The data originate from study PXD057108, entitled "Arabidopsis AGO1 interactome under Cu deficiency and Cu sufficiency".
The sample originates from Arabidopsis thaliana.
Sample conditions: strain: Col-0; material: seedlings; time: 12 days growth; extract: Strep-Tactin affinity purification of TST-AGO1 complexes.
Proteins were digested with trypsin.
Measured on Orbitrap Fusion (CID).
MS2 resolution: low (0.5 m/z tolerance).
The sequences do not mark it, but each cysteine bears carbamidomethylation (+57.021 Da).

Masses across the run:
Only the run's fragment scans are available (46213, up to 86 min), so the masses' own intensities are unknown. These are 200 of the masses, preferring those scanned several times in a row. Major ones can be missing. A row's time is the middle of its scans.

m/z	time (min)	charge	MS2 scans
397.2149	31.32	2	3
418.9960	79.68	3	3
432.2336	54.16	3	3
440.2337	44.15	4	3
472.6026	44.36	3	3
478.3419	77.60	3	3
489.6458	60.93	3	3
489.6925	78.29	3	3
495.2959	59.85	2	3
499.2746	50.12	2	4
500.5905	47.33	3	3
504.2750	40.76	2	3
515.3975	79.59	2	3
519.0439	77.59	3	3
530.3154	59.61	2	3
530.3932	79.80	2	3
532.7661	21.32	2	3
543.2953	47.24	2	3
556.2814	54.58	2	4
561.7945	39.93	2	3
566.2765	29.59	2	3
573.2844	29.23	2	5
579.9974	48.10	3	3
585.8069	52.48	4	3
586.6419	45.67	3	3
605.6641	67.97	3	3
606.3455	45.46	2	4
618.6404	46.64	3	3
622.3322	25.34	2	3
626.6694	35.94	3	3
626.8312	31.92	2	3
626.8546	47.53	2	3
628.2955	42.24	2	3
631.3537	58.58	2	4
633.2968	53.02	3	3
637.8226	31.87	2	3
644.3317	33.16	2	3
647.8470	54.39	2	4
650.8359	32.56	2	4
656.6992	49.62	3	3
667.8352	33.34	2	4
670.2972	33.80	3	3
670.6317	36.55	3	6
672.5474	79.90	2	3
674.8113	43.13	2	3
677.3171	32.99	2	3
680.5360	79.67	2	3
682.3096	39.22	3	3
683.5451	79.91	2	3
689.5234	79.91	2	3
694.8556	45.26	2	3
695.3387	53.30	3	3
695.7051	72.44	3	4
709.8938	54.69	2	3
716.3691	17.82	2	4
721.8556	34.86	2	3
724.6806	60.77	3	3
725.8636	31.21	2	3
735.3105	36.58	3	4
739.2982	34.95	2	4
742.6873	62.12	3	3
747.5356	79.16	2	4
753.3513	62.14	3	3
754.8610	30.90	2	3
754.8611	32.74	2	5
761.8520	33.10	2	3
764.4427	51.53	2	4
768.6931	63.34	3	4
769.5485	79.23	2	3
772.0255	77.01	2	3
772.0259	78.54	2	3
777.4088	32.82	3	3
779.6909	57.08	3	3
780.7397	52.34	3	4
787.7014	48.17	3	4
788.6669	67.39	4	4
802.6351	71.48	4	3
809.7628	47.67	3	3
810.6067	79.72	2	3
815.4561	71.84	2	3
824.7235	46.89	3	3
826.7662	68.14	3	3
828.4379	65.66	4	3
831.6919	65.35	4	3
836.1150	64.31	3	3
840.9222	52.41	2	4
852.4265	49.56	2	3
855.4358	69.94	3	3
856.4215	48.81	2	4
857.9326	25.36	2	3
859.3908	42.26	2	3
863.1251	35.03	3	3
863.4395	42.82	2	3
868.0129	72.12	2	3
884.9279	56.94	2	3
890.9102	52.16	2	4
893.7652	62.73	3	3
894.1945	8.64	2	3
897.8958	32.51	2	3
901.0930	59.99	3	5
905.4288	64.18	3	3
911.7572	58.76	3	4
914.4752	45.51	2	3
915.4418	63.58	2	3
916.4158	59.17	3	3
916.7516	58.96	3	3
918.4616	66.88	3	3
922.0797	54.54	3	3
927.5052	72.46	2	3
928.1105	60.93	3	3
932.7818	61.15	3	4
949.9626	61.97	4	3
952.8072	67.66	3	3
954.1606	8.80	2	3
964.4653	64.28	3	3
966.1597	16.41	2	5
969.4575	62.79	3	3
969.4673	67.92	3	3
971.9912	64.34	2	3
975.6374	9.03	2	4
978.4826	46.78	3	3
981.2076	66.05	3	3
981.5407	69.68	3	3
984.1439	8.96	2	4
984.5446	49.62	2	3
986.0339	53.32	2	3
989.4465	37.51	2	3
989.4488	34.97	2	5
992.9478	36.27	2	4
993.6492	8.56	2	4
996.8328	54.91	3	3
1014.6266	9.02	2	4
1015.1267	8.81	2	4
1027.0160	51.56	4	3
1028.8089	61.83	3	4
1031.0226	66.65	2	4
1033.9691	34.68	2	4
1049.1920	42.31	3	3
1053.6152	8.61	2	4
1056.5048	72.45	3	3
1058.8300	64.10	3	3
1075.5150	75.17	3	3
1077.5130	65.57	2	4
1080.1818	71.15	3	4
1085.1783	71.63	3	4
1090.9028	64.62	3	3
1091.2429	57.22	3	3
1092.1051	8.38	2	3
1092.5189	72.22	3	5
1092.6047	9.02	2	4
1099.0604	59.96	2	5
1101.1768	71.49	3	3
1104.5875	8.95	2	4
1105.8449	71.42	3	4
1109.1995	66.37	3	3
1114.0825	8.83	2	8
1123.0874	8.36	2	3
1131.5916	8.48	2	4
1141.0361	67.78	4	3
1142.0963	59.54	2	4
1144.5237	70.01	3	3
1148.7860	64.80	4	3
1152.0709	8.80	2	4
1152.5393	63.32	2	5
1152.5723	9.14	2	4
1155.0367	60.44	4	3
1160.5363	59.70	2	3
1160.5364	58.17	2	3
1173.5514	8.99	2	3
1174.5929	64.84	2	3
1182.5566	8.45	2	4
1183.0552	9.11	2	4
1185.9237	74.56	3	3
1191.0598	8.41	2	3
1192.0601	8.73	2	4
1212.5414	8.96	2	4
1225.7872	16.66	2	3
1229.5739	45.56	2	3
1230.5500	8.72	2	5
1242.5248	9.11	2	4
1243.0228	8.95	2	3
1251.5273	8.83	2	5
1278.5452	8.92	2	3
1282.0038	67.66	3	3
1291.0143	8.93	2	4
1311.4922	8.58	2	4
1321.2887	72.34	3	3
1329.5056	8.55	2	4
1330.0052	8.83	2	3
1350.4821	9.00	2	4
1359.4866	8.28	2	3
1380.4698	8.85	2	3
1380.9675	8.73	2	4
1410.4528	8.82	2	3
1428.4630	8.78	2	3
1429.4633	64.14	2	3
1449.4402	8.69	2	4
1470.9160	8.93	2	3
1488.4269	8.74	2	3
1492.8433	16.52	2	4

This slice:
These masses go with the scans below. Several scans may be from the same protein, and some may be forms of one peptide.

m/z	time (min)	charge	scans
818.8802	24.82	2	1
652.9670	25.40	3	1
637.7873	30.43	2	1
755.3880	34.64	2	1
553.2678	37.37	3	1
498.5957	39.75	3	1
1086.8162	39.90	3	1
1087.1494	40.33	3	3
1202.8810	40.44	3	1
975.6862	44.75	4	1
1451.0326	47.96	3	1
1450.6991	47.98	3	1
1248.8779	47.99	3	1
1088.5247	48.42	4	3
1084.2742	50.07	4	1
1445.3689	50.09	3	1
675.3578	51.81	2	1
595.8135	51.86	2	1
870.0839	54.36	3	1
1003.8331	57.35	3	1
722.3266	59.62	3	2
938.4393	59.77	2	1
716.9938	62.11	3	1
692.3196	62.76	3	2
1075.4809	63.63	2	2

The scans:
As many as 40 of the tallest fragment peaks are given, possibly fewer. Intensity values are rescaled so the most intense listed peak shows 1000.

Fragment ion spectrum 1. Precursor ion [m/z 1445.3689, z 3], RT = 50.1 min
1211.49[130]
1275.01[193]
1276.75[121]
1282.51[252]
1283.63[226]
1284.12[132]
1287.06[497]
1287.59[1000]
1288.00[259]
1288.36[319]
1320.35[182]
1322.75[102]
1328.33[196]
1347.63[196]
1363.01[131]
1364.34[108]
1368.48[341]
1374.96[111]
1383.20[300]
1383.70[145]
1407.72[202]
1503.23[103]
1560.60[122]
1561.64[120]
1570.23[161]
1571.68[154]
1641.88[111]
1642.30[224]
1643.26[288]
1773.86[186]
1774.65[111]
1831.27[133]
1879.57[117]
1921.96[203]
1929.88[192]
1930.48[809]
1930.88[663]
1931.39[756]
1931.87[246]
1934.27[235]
Ranked matches:
1. TMSGVPTNTYYNLQAQQQLQLQHQQQQQQAQQAAGGYR: probable, 90%
What each peak is: 1287.59 y12-H2O | 1287.06 y33^3 | 1368.48 y36^3 | 1643.26 b28^2 | 1642.30 y28^2 | 1347.63 y23^2 | 1929.88 y33^2 | 1773.86 y30^2 | 1570.23 b27-H2O^2 | 1831.27 y31^2 | 1560.60 y27^2 | 1503.23 y26^2

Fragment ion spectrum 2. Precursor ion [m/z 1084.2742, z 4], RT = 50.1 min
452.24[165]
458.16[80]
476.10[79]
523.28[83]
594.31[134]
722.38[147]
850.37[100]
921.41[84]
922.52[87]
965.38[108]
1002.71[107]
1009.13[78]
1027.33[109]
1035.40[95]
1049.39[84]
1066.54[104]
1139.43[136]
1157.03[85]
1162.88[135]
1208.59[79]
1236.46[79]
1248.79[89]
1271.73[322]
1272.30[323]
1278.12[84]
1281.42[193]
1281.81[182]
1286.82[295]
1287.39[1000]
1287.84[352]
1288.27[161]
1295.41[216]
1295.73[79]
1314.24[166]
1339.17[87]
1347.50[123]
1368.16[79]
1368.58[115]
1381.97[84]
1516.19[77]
The same neutral mass as scan 1, in a different charge state and at about the same time. Recurring here: scan 1's y23^2, y33^3 and y36^3.
Ranked matches:
1. TMSGVPTNTYYNLQAQQQLQLQHQQQQQQAQQAAGGYR: probable, 90%
What each peak is: 1287.39 y33^3 | 1287.84 y12-H2O | 1314.24 b23-H2O^2 or y34-H2O^3 | 452.24 y4 | 722.38 y7 | 594.31 y6 | 1347.50 y23^2 | 1002.71 y26^3 | 850.37 y8 | 1035.40 b10-NH3 | 1339.17 y35^3 | 922.52 y24^3 | 921.41 y9 | 1049.39 y10 | 523.28 y5 | 458.16 b5-H2O | 476.10 b5 | 1368.16 y36^3

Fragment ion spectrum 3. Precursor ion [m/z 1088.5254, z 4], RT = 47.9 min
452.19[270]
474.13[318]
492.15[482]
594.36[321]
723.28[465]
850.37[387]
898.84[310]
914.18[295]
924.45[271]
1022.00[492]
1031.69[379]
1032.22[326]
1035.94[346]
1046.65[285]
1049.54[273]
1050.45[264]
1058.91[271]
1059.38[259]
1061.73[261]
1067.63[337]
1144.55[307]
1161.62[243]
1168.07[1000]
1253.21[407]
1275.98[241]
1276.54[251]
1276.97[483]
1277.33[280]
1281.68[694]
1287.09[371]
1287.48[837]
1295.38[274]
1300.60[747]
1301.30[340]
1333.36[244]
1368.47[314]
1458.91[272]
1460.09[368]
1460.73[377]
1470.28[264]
Ranked matches:
1. TM(ox)SGVPTNTYYNLQAQQQLQLQHQQQQQQAQQAAGGYR at M+1: possible, 40%
2. something else: possible, 60%
What each peak is: 492.15 b5 | 850.37 y8 | 1287.09 y33^3 | 594.36 y6 | 474.13 b5-H2O | 898.84 y23^3 | 914.18 y16^2 | 1049.54 y10 | 1458.91 b25^2 or b13 | 452.19 y4

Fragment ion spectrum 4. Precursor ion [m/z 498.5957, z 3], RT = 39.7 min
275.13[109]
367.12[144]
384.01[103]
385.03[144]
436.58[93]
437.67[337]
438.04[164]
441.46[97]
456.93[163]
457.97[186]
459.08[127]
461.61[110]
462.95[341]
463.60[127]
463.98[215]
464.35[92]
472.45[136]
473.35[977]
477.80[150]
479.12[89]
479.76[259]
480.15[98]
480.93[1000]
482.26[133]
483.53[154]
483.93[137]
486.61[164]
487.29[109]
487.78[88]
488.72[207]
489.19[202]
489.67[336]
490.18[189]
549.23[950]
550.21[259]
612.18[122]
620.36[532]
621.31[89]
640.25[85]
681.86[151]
Ranked matches:
1. MSKEITALAPSSMK: probable, 90%
What each peak is: 473.35 b9^2 | 549.23 y5 | 620.36 y6 | 437.67 b8^2 | 550.21 y5 isotope | 681.86 y13^2 | 367.12 y7^2 | 621.31 y6 isotope

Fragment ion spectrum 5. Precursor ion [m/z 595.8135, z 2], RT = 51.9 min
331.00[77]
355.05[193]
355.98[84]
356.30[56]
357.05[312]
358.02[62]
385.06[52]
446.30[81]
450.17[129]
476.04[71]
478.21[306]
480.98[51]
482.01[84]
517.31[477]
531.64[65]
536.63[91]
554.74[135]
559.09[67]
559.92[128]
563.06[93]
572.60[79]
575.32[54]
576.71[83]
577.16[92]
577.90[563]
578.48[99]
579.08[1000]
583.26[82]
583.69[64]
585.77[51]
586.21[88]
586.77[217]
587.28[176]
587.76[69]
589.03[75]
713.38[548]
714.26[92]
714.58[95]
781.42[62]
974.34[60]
Ranked matches:
1. SENFPGISALR: confident, 99%
What each peak is: 713.38 y7 | 357.05 y7^2 | 478.21 b4 | 586.77 p-H2O^2 | 450.17 a4 | 714.26 y7 isotope | 446.30 y4 | 331.00 b3 | 575.32 b5

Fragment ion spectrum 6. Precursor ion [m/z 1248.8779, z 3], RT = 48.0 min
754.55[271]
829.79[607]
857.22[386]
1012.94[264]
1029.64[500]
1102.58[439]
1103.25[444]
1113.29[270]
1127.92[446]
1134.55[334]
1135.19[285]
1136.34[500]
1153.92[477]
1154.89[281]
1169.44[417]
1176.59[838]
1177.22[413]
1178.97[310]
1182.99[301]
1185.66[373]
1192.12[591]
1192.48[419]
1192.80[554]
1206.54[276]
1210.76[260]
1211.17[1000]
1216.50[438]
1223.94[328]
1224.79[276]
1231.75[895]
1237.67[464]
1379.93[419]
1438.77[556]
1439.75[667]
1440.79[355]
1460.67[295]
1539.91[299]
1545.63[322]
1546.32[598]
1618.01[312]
Ranked matches:
1. NTEFYGDEHLGSTTN(deam)GNMVHTPATGNYDDSLETR: unlikely, 25%
2. NTEFYGDEHLGSTTNGNMVHTPATGNYDDSLETR at M+1: unlikely, 20%
3. NTEFYGDEHLGSTTNGN(deam)MVHTPATGNYDDSLETR: unlikely, 5%
4. something else: possible, 50%
What each peak is, assuming the first: 1211.17 y33^3 | 1438.77 y13 | 1153.92 b21^2 | 1169.44 y10 | 1134.55 y31^3 | 1545.63 y29^2 | 1539.91 y14 | 1206.54 b10

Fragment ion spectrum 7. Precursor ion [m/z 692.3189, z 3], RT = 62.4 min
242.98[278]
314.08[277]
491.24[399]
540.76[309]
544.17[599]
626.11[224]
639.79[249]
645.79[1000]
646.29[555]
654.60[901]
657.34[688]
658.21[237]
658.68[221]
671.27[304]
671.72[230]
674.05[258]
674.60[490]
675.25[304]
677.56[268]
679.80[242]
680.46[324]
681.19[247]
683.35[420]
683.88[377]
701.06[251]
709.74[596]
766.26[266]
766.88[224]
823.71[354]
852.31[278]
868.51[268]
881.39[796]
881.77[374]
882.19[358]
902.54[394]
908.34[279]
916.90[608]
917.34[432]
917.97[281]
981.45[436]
Ranked matches:
1. (ac)-AEADDIQPIVCDNGTGMVK: confident, 99%
What each peak is: 645.79 y12^2 | 881.39 y16^2 | 657.34 b6 | 916.90 y17^2 | 544.17 b5 | 709.74 y13^2 | 981.45 y9 or y18^2 | 491.24 y9^2 | 823.71 y15^2 | 540.76 y10^2 | 242.98 b2 | 314.08 b3 | 766.26 y14^2 | 701.06 y13-H2O^2 | 658.21 b6 isotope

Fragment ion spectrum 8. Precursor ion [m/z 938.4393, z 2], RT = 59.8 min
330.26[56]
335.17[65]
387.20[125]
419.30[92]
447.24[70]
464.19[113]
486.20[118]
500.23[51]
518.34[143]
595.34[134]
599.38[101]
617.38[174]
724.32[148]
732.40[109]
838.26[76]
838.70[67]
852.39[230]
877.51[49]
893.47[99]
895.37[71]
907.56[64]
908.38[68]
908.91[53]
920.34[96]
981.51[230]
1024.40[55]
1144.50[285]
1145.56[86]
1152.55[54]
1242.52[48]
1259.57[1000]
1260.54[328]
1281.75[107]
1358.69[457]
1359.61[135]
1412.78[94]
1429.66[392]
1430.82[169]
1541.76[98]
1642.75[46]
Ranked matches:
1. LSFVAVDYEQEMETSK: confident, 99%
What each peak is: 1259.57 y10 | 1358.69 y11 | 1429.66 y12 | 1260.54 y10 isotope | 1144.50 y9 | 852.39 y7 | 981.51 y8 | 617.38 b6 | 1430.82 y12 isotope | 724.32 y6 | 518.34 b5 | 1359.61 y11 isotope | 595.34 y5 | 464.19 y4 | 732.40 b7 | 1281.75 b11 | 599.38 b6-H2O | 1541.76 b13 | 1412.78 b12 | 419.30 a4 | 1145.56 y9 isotope | 895.37 b8 | 838.70 y14^2 | 335.17 y3 | 330.26 b3-H2O | 1024.40 b9 | 1152.55 b10 | 500.23 b5-H2O | 877.51 b8-H2O | 1242.52 y10-NH3 | 1642.75 b14

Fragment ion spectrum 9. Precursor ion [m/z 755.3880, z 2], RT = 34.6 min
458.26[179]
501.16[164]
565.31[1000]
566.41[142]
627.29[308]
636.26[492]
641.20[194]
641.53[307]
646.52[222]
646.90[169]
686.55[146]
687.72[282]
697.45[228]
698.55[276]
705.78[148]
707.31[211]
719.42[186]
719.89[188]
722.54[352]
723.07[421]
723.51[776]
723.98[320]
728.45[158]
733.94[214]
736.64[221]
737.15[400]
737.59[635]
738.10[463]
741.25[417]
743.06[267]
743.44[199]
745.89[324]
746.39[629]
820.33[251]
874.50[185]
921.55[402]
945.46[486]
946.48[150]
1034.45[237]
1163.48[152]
Ranked matches:
1. MSKEITALAPSSM(ox)K: confident, 99%
What each peak is: 565.31 y5 | 746.39 p-H2O^2 | 636.26 y6 | 945.46 b9 | 921.55 y9 | 820.33 y8 | 1034.45 y10 | 646.52 y12^2 | 743.44 b7-H2O | 874.50 b8 | 458.26 b4-H2O | 1163.48 y11 | 946.48 b9 isotope | 566.41 y5 isotope

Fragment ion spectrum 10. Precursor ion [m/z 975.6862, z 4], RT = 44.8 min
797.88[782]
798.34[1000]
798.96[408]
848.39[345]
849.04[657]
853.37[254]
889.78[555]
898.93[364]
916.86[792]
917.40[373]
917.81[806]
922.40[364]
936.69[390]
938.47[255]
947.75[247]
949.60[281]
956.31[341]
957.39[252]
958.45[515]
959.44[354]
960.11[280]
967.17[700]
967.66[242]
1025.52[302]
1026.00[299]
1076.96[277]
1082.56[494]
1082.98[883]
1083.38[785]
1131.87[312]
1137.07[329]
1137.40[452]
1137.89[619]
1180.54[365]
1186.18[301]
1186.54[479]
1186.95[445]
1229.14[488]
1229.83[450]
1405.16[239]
Ranked matches:
1. NTEFYGDEHLGSTTNGNMVHTPATGNYDDSLETRR: probable, 90%
What each peak is: 936.69 y26^3 | 898.93 y25^3 | 956.31 b8 | 1137.07 y31^3 | 1186.18 y32^3 | 938.47 b8-H2O | 957.39 b8 isotope

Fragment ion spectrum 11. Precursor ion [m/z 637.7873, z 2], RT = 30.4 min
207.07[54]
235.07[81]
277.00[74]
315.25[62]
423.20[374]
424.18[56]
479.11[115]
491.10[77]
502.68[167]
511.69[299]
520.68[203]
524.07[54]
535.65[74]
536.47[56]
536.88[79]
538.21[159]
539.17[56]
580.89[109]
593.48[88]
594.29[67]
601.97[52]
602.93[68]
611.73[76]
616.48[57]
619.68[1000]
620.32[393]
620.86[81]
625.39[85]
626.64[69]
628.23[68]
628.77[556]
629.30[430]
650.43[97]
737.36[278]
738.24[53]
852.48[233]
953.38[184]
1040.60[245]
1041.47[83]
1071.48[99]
Ranked matches:
1. FSSTDSGNFQGK: confident, 99%
What each peak is: 628.77 p-H2O^2 | 423.20 b4 | 737.36 y7 | 1040.60 y10 | 852.48 y8 | 520.68 y10^2 | 953.38 y9 | 538.21 b5 | 479.11 y4 | 1071.48 b10 | 650.43 y6 | 593.48 y5 | 625.39 b6 | 1041.47 y10 isotope | 235.07 b2 | 315.25 y3-NH3 | 424.18 b4 isotope | 539.17 b5 isotope | 207.07 a2 | 738.24 y7 isotope

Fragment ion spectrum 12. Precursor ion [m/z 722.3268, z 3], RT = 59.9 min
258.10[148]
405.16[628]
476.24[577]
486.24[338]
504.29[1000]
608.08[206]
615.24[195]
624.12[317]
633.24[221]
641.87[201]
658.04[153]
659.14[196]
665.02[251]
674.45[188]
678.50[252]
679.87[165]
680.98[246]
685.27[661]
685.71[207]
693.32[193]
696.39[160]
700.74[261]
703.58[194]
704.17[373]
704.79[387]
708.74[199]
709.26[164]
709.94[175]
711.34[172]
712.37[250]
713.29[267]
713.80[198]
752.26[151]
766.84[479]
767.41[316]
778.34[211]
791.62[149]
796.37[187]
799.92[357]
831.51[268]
Ranked matches:
1. ELDFQYSPFSAQQSM(ox)QSR: probable, 90%
What each peak is: 685.27 y12^2 | 476.24 y8^2 | 766.84 y13^2 | 624.12 y5 | 633.24 b5 | 778.34 b6-H2O | 608.08 b10^2 | 641.87 y11^2 | 615.24 b5-H2O | 796.37 b6 | 752.26 y6

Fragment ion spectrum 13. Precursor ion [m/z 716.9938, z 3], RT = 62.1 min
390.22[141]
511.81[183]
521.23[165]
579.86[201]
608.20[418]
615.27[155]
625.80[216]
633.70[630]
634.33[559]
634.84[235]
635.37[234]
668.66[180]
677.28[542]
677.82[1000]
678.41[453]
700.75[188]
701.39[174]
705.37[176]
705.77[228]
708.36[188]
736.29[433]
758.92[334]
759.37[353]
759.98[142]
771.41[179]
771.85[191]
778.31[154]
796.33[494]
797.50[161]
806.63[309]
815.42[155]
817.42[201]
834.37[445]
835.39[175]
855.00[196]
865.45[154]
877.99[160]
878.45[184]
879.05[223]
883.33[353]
Against scan 12, the neutral mass is about 16.00 Da lighter. Recurring here: that scan's b6. Shifted by that mass, divided by the ion's charge: scan 12's y5 to 608.20, y6 to 736.29, y11^2 to 633.70, y12^2 to 677.28, y13^2 to 758.92.
Ranked matches:
1. ELDFQYSPFSAQQSMQSR: probable, 90%
What each peak is: 633.70 y11^2 | 677.28 y12^2 | 796.33 b6 | 736.29 y6 | 608.20 y5 | 883.33 b7 | 758.92 y13^2 | 771.85 b13^2 | 511.81 y9^2 | 521.23 y4 | 797.50 b6 isotope | 615.27 b5-H2O | 778.31 b6-H2O | 390.22 y3

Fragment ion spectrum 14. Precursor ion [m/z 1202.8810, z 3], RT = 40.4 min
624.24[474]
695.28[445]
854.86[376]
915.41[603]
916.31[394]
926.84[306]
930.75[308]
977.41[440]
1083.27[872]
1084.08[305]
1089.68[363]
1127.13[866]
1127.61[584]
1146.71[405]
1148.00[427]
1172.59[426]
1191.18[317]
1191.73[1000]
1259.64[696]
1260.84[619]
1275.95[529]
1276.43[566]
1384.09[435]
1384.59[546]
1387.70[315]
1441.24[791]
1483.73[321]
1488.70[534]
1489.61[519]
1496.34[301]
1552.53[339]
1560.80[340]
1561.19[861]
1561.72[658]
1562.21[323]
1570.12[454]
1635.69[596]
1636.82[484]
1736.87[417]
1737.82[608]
Ranked matches:
1. EVLKQENSEGAQEHQYTFTQSEQGYAYENAK: probable, 90%
What each peak is: 1083.27 y18^2 | 1127.13 y29^3 | 1259.64 y11 | 1260.84 y11 isotope | 915.41 y8 | 1635.69 y14 | 1488.70 y13 | 1275.95 y22^2 | 1489.61 y13 isotope | 1636.82 y14 isotope | 624.24 y5 | 695.28 y6 | 1384.09 y24^2 | 1148.00 y19^2 | 1172.59 y10 | 1736.87 y15 | 916.31 y8 isotope | 854.86 b15^2 | 1387.70 y12

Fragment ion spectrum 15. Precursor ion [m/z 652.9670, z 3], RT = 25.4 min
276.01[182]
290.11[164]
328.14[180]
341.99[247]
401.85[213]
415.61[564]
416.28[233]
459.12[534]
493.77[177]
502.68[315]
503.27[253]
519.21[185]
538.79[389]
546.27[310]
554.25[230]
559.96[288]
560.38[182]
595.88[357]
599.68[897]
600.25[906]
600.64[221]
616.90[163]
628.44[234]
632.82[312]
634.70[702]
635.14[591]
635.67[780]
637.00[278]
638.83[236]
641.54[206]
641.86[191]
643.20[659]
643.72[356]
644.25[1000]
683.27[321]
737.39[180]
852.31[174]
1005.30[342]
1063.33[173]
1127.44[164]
Ranked matches:
1. GRSGSTHFSSTDSGNFQGK: probable, 90%
What each peak is: 415.61 b8^2 | 459.12 b9^2 | 683.27 b7 or b14^2 | 502.68 b10^2 | 546.27 b6 | 737.39 y7 | 493.77 b10-H2O^2 or b15^3 | 852.31 y8 | 1127.44 y11

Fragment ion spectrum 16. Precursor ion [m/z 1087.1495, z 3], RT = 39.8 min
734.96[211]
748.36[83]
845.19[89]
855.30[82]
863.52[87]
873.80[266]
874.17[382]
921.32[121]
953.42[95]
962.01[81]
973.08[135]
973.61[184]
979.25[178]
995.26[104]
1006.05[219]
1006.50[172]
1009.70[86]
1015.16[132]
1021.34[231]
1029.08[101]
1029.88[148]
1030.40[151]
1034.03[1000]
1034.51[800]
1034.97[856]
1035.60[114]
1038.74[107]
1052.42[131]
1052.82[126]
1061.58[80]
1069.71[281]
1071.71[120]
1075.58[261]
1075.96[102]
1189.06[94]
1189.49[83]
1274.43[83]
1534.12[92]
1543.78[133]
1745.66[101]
Ranked matches:
1. QAQQQQHYGSHGYPNYYQSQTEMSLER at M+1: possible, 45%
2. QAQQQQHYGSHGYPN(deam)YYQSQTEMSLER: unlikely, 10%
3. something else: possible, 45%
What each peak is, assuming the first: 873.80 y14^2 | 1052.42 b9-NH3 or y17^2 | 1745.66 y14 | 1029.08 b26^3 | 748.36 b13-H2O^2 | 1274.43 y21^2

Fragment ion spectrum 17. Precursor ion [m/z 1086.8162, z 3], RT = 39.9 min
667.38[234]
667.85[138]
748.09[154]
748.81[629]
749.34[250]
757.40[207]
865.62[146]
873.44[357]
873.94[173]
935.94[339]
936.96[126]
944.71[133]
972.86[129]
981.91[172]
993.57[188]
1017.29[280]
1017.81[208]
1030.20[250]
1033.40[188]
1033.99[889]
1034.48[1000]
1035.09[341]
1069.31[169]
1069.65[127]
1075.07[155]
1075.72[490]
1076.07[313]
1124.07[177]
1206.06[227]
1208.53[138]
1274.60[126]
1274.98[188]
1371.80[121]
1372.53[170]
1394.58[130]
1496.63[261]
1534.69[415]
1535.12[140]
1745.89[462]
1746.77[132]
Ranked matches:
1. QAQQQQHYGSHGYPNYYQSQTEMSLER: probable, 90%
What each peak is: 1745.89 y14 | 1534.69 y12 | 873.44 y14^2 | 1017.29 b17-H2O^2 | 757.40 b13^2 | 993.57 y8 | 1124.07 y19^2 | 1069.31 b9 | 865.62 y7 | 1208.53 y10 | 944.71 b16^2 | 1746.77 y14 isotope | 1371.80 y11

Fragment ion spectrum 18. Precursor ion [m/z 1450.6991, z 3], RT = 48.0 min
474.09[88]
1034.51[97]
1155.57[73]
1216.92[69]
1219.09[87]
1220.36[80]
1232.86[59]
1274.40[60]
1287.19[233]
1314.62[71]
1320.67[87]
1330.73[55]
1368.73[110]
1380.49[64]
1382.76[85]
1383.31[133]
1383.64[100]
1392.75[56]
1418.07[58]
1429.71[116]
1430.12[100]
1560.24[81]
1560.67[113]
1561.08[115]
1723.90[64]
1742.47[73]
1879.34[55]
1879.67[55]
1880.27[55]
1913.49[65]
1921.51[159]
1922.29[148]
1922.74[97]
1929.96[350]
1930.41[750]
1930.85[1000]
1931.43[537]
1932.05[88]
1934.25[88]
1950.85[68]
Ranked matches:
1. TM(ox)SGVPTNTYYNLQAQQQLQLQHQQQQQQAQQAAGGYR: possible, 60%
2. something else: possible, 40%
What each peak is: 1930.41 y33^2 | 1287.19 y33^3 | 1560.67 y27^2 | 1034.51 y18^2 | 474.09 b5-H2O | 1219.09 y21^2 | 1382.76 y24^2 | 1155.57 y20^2 | 1879.34 b32^2

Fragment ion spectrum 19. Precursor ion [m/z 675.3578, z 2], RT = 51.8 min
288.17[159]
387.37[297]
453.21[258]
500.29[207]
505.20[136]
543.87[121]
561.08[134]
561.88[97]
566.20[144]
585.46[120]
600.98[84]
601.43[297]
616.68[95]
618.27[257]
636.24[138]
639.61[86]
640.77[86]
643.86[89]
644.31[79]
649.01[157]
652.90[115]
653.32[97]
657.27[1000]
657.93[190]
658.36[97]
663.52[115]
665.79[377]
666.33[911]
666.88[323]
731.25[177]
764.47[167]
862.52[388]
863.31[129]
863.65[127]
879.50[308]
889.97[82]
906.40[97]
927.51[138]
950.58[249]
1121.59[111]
Ranked matches:
1. EVGNADYTIVLR: confident, 99%
What each peak is: 666.33 p-H2O^2 | 862.52 y7-NH3 | 879.50 y7 | 387.37 y3 | 601.43 y5 | 453.21 b5-H2O | 950.58 y8 | 500.29 y4 | 731.25 b7-H2O | 764.47 y6 | 288.17 y2 | 1121.59 y10

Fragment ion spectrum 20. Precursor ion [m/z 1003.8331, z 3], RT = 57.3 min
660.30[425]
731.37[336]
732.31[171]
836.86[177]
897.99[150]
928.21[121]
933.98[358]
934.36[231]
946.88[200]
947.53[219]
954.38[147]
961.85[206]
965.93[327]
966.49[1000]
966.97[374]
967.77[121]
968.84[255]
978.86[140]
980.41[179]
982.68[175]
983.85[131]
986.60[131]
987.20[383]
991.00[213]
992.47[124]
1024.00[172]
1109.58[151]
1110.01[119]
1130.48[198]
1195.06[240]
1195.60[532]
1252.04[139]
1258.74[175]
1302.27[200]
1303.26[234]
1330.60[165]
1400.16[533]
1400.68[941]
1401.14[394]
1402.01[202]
Ranked matches:
1. LPPVTLGDGISSSQSASGHQTAWFGAPGQR: possible, 60%
2. something else: possible, 40%
What each peak is: 966.49 y29^3 | 1400.16 y28^2 | 933.98 y28^3 | 1195.06 y24^2 | 1302.27 y26^2 | 980.41 y19^2 | 1024.00 y20^2 | 1252.04 y25^2

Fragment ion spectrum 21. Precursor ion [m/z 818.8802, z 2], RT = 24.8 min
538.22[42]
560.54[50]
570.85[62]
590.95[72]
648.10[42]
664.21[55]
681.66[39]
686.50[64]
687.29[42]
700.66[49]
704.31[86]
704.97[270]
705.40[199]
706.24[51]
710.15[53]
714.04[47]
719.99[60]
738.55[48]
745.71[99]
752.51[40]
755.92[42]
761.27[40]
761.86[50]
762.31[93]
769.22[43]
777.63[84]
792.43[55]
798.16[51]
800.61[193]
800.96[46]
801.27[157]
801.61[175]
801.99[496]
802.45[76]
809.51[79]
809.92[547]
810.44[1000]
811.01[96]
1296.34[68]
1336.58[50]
Ranked matches:
1. QNVNMGSEINHEHK: probable, 90%
What each peak is: 809.92 p-H2O^2 | 745.71 b13^2 or y13-H2O^2 | 777.63 y6 | 664.21 y5 | 1336.58 b12-NH3

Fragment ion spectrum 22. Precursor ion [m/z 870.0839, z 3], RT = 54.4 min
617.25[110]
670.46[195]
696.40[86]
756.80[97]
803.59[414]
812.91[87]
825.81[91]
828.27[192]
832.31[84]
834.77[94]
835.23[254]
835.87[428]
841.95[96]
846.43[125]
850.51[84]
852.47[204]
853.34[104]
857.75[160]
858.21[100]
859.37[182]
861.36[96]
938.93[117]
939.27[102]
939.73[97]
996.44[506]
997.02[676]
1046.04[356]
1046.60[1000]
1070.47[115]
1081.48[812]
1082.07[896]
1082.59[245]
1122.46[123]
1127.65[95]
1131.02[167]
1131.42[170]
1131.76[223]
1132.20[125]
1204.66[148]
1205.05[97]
Ranked matches:
1. LSFVAVDYEQEMETSKTSSSIEK: probable, 90%
What each peak is: 1081.48 y19^2 | 996.44 y17^2 | 803.59 y21^3 | 1046.04 y18^2 | 1131.42 y20^2 | 857.75 y15^2 | 1204.66 y21^2 | 938.93 y16^2 | 617.25 b6 | 812.91 b14-H2O^2

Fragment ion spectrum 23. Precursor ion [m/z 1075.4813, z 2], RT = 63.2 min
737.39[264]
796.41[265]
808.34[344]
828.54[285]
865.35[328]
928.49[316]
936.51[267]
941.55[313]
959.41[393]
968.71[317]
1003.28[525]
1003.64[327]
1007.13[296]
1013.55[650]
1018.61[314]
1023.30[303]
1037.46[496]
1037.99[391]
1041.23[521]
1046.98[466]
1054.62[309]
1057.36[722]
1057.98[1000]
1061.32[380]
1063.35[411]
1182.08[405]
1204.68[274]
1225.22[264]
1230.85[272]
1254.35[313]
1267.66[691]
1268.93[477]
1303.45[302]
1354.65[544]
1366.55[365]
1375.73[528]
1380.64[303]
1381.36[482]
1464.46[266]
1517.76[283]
Ranked matches:
1. ELDFQYSPFSAQQ(deam)SMQSR: possible, 50%
2. ELDFQYSPFSAQQSMQ(deam)SR: unlikely, 30%
3. ELDFQYSPFSAQ(deam)QSMQSR: unlikely, 5%
4. something else: unlikely, 15%
What each peak is, assuming the first: 1267.66 y11 | 1354.65 y12 | 865.35 y7 | 1023.30 y9 | 1517.76 y13 | 936.51 y8 | 796.41 b6 | 737.39 y6

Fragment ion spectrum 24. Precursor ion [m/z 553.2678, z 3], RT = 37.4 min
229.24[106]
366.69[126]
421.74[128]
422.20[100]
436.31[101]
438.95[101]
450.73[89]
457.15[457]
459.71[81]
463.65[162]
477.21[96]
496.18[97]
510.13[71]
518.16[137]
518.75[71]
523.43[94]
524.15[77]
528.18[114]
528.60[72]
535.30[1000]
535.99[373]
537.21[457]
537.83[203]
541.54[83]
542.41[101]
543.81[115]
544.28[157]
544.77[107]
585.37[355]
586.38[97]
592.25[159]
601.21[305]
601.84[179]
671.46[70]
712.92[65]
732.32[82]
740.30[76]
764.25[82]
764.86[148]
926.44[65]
Ranked matches:
1. SASGHQTAWFGAPGQR: probable, 90%
What each peak is: 537.21 b10^2 | 457.15 y4 | 585.37 y6 | 601.21 b12^2 | 463.65 b9^2 | 592.25 b12-H2O^2 | 366.69 y7^2 | 528.18 y5 | 229.24 y4^2 | 422.20 b5-H2O | 586.38 y6 isotope | 732.32 y7 | 459.71 y8^2 | 524.15 y15^3 | 740.30 b8 | 510.13 y5-H2O | 926.44 b9

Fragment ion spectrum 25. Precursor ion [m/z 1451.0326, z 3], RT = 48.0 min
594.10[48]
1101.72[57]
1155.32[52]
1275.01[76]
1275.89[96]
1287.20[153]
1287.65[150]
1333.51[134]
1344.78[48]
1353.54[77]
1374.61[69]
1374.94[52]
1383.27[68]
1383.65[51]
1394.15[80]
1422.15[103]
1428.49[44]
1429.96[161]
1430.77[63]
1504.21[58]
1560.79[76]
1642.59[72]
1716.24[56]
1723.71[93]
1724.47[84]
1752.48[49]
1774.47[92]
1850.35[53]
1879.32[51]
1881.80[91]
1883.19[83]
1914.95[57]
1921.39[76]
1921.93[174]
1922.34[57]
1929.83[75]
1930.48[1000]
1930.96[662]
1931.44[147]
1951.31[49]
Ranked matches:
1. TM(ox)SGVPTNTYYNLQAQQQ(deam)LQLQHQQQQQQAQQAAGGYR: unlikely, 10%
2. TM(ox)SGVPTNTYYNLQAQQQLQLQHQ(deam)QQQQQAQQAAGGYR: unlikely, 10%
3. TM(ox)SGVPTNTYYNLQAQQQLQLQHQQ(deam)QQQQAQQAAGGYR: unlikely, 10%
4. TM(ox)SGVPTNTYYNLQAQQQLQLQ(deam)HQQQQQQAQQAAGGYR: unlikely, 10%
5. something else: possible, 60%
What each peak is, assuming the first: 1930.48 y33^2 | 1287.20 y33^3 | 1333.51 y35-H2O^3 | 1723.71 y29^2 | 1774.47 y30^2 | 1881.80 y32^2 | 1560.79 y27^2 | 1921.39 y33-H2O^2 | 1383.27 y24^2 | 1504.21 y26^2 | 1914.95 b33^2 | 1155.32 y20^2 | 1879.32 b32^2 | 594.10 y6

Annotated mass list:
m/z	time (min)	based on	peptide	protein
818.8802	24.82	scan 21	QNVNMGSEINHEHK	GBF-interacting protein 1 N-terminal domain-containing protein (A0A178WAI2)
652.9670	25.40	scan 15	GRSGSTHFSSTDSGNFQGK	GBF-interacting protein 1 N-terminal domain-containing protein (A0A178WAI2)
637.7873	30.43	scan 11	FSSTDSGNFQGK	GBF-interacting protein 1 N-terminal domain-containing protein (A0A178WAI2)
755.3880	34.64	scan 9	MSKEITALAPSSM(ox)K	ACT2 (or a close relative)
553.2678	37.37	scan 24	SASGHQTAWFGAPGQR	GBF-interacting protein 1 N-terminal domain-containing protein (A0A178WAI2)
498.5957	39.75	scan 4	MSKEITALAPSSMK	ACT2 (or a close relative)
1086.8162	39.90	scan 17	QAQQQQHYGSHGYPNYYQSQTEMSLER	GBF-interacting protein 1 N-terminal domain-containing protein (A0A178WAI2)
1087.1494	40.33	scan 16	QAQQQQHYGSHGYPNYYQSQTEMSLER at M+1 (only a guess)	GBF-interacting protein 1 N-terminal domain-containing protein (A0A178WAI2), if the peptide is right
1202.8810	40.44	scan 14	EVLKQENSEGAQEHQYTFTQSEQGYAYENAK	GBF-interacting protein 1 N-terminal domain-containing protein (A0A178WAI2)
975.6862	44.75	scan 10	NTEFYGDEHLGSTTNGNMVHTPATGNYDDSLETRR	GBF-interacting protein 1 N-terminal domain-containing protein (A0A178WAI2)
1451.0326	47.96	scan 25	TM(ox)SGVPTNTYYNLQAQQQ(deam)LQLQHQQQQQQAQQAAGGYR (only a guess)	GBF-interacting protein 1 N-terminal domain-containing protein (A0A178WAI2), if the peptide is right
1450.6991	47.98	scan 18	TM(ox)SGVPTNTYYNLQAQQQLQLQHQQQQQQAQQAAGGYR (uncertain)	GBF-interacting protein 1 N-terminal domain-containing protein (A0A178WAI2), if the peptide is right
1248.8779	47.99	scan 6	NTEFYGDEHLGSTTN(deam)GNMVHTPATGNYDDSLETR (only a guess)	GBF-interacting protein 1 N-terminal domain-containing protein (A0A178WAI2), if the peptide is right
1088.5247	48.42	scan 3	TM(ox)SGVPTNTYYNLQAQQQLQLQHQQQQQQAQQAAGGYR at M+1 (only a guess)	GBF-interacting protein 1 N-terminal domain-containing protein (A0A178WAI2), if the peptide is right
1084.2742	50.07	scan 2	TMSGVPTNTYYNLQAQQQLQLQHQQQQQQAQQAAGGYR	GBF-interacting protein 1 N-terminal domain-containing protein (A0A178WAI2)
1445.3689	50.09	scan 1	TMSGVPTNTYYNLQAQQQLQLQHQQQQQQAQQAAGGYR	GBF-interacting protein 1 N-terminal domain-containing protein (A0A178WAI2)
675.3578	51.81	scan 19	EVGNADYTIVLR	T10O22.24 (Q9LM23)
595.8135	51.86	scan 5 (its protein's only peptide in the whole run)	SENFPGISALR	F8D20.260 (rests on one peptide)
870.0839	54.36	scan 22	LSFVAVDYEQEMETSKTSSSIEK	ACT2 (or a close relative)
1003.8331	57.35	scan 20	LPPVTLGDGISSSQSASGHQTAWFGAPGQR (uncertain)	GBF-interacting protein 1 N-terminal domain-containing protein (A0A178WAI2), if the peptide is right
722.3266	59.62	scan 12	ELDFQYSPFSAQQSM(ox)QSR	GBF-interacting protein 1 N-terminal domain-containing protein (A0A178WAI2)
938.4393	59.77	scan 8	LSFVAVDYEQEMETSK	ACT2 (or a close relative)
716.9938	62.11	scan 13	ELDFQYSPFSAQQSMQSR	GBF-interacting protein 1 N-terminal domain-containing protein (A0A178WAI2)
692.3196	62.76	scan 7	(ac)-AEADDIQPIVCDNGTGMVK	ACT2
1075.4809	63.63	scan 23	ELDFQYSPFSAQQ(deam)SMQSR (site uncertain)	GBF-interacting protein 1 N-terminal domain-containing protein (A0A178WAI2)

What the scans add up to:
- Scans 1, 2, 10, 11, 12, 13, 14, 15, 17, 21, 23 and 24: 9 peptides of GBF-interacting protein 1 N-terminal domain-containing protein (At1g29370, A0A178WAI2). These scans cover residues 104-122, 176-191, 209-222, 410-475, 525-542 and 738-802 of its 831 residues. Scans 3, 6, 16, 18, 20 and 25 may belong here too.
- Scans 4, 7, 8, 9 and 22: 4 peptides of Actin-2 (ACT2, Q96292). These scans cover residues 2-20, 218-240 and 315-328 of its 377 residues. 3 of the peptides could also come from a close relative.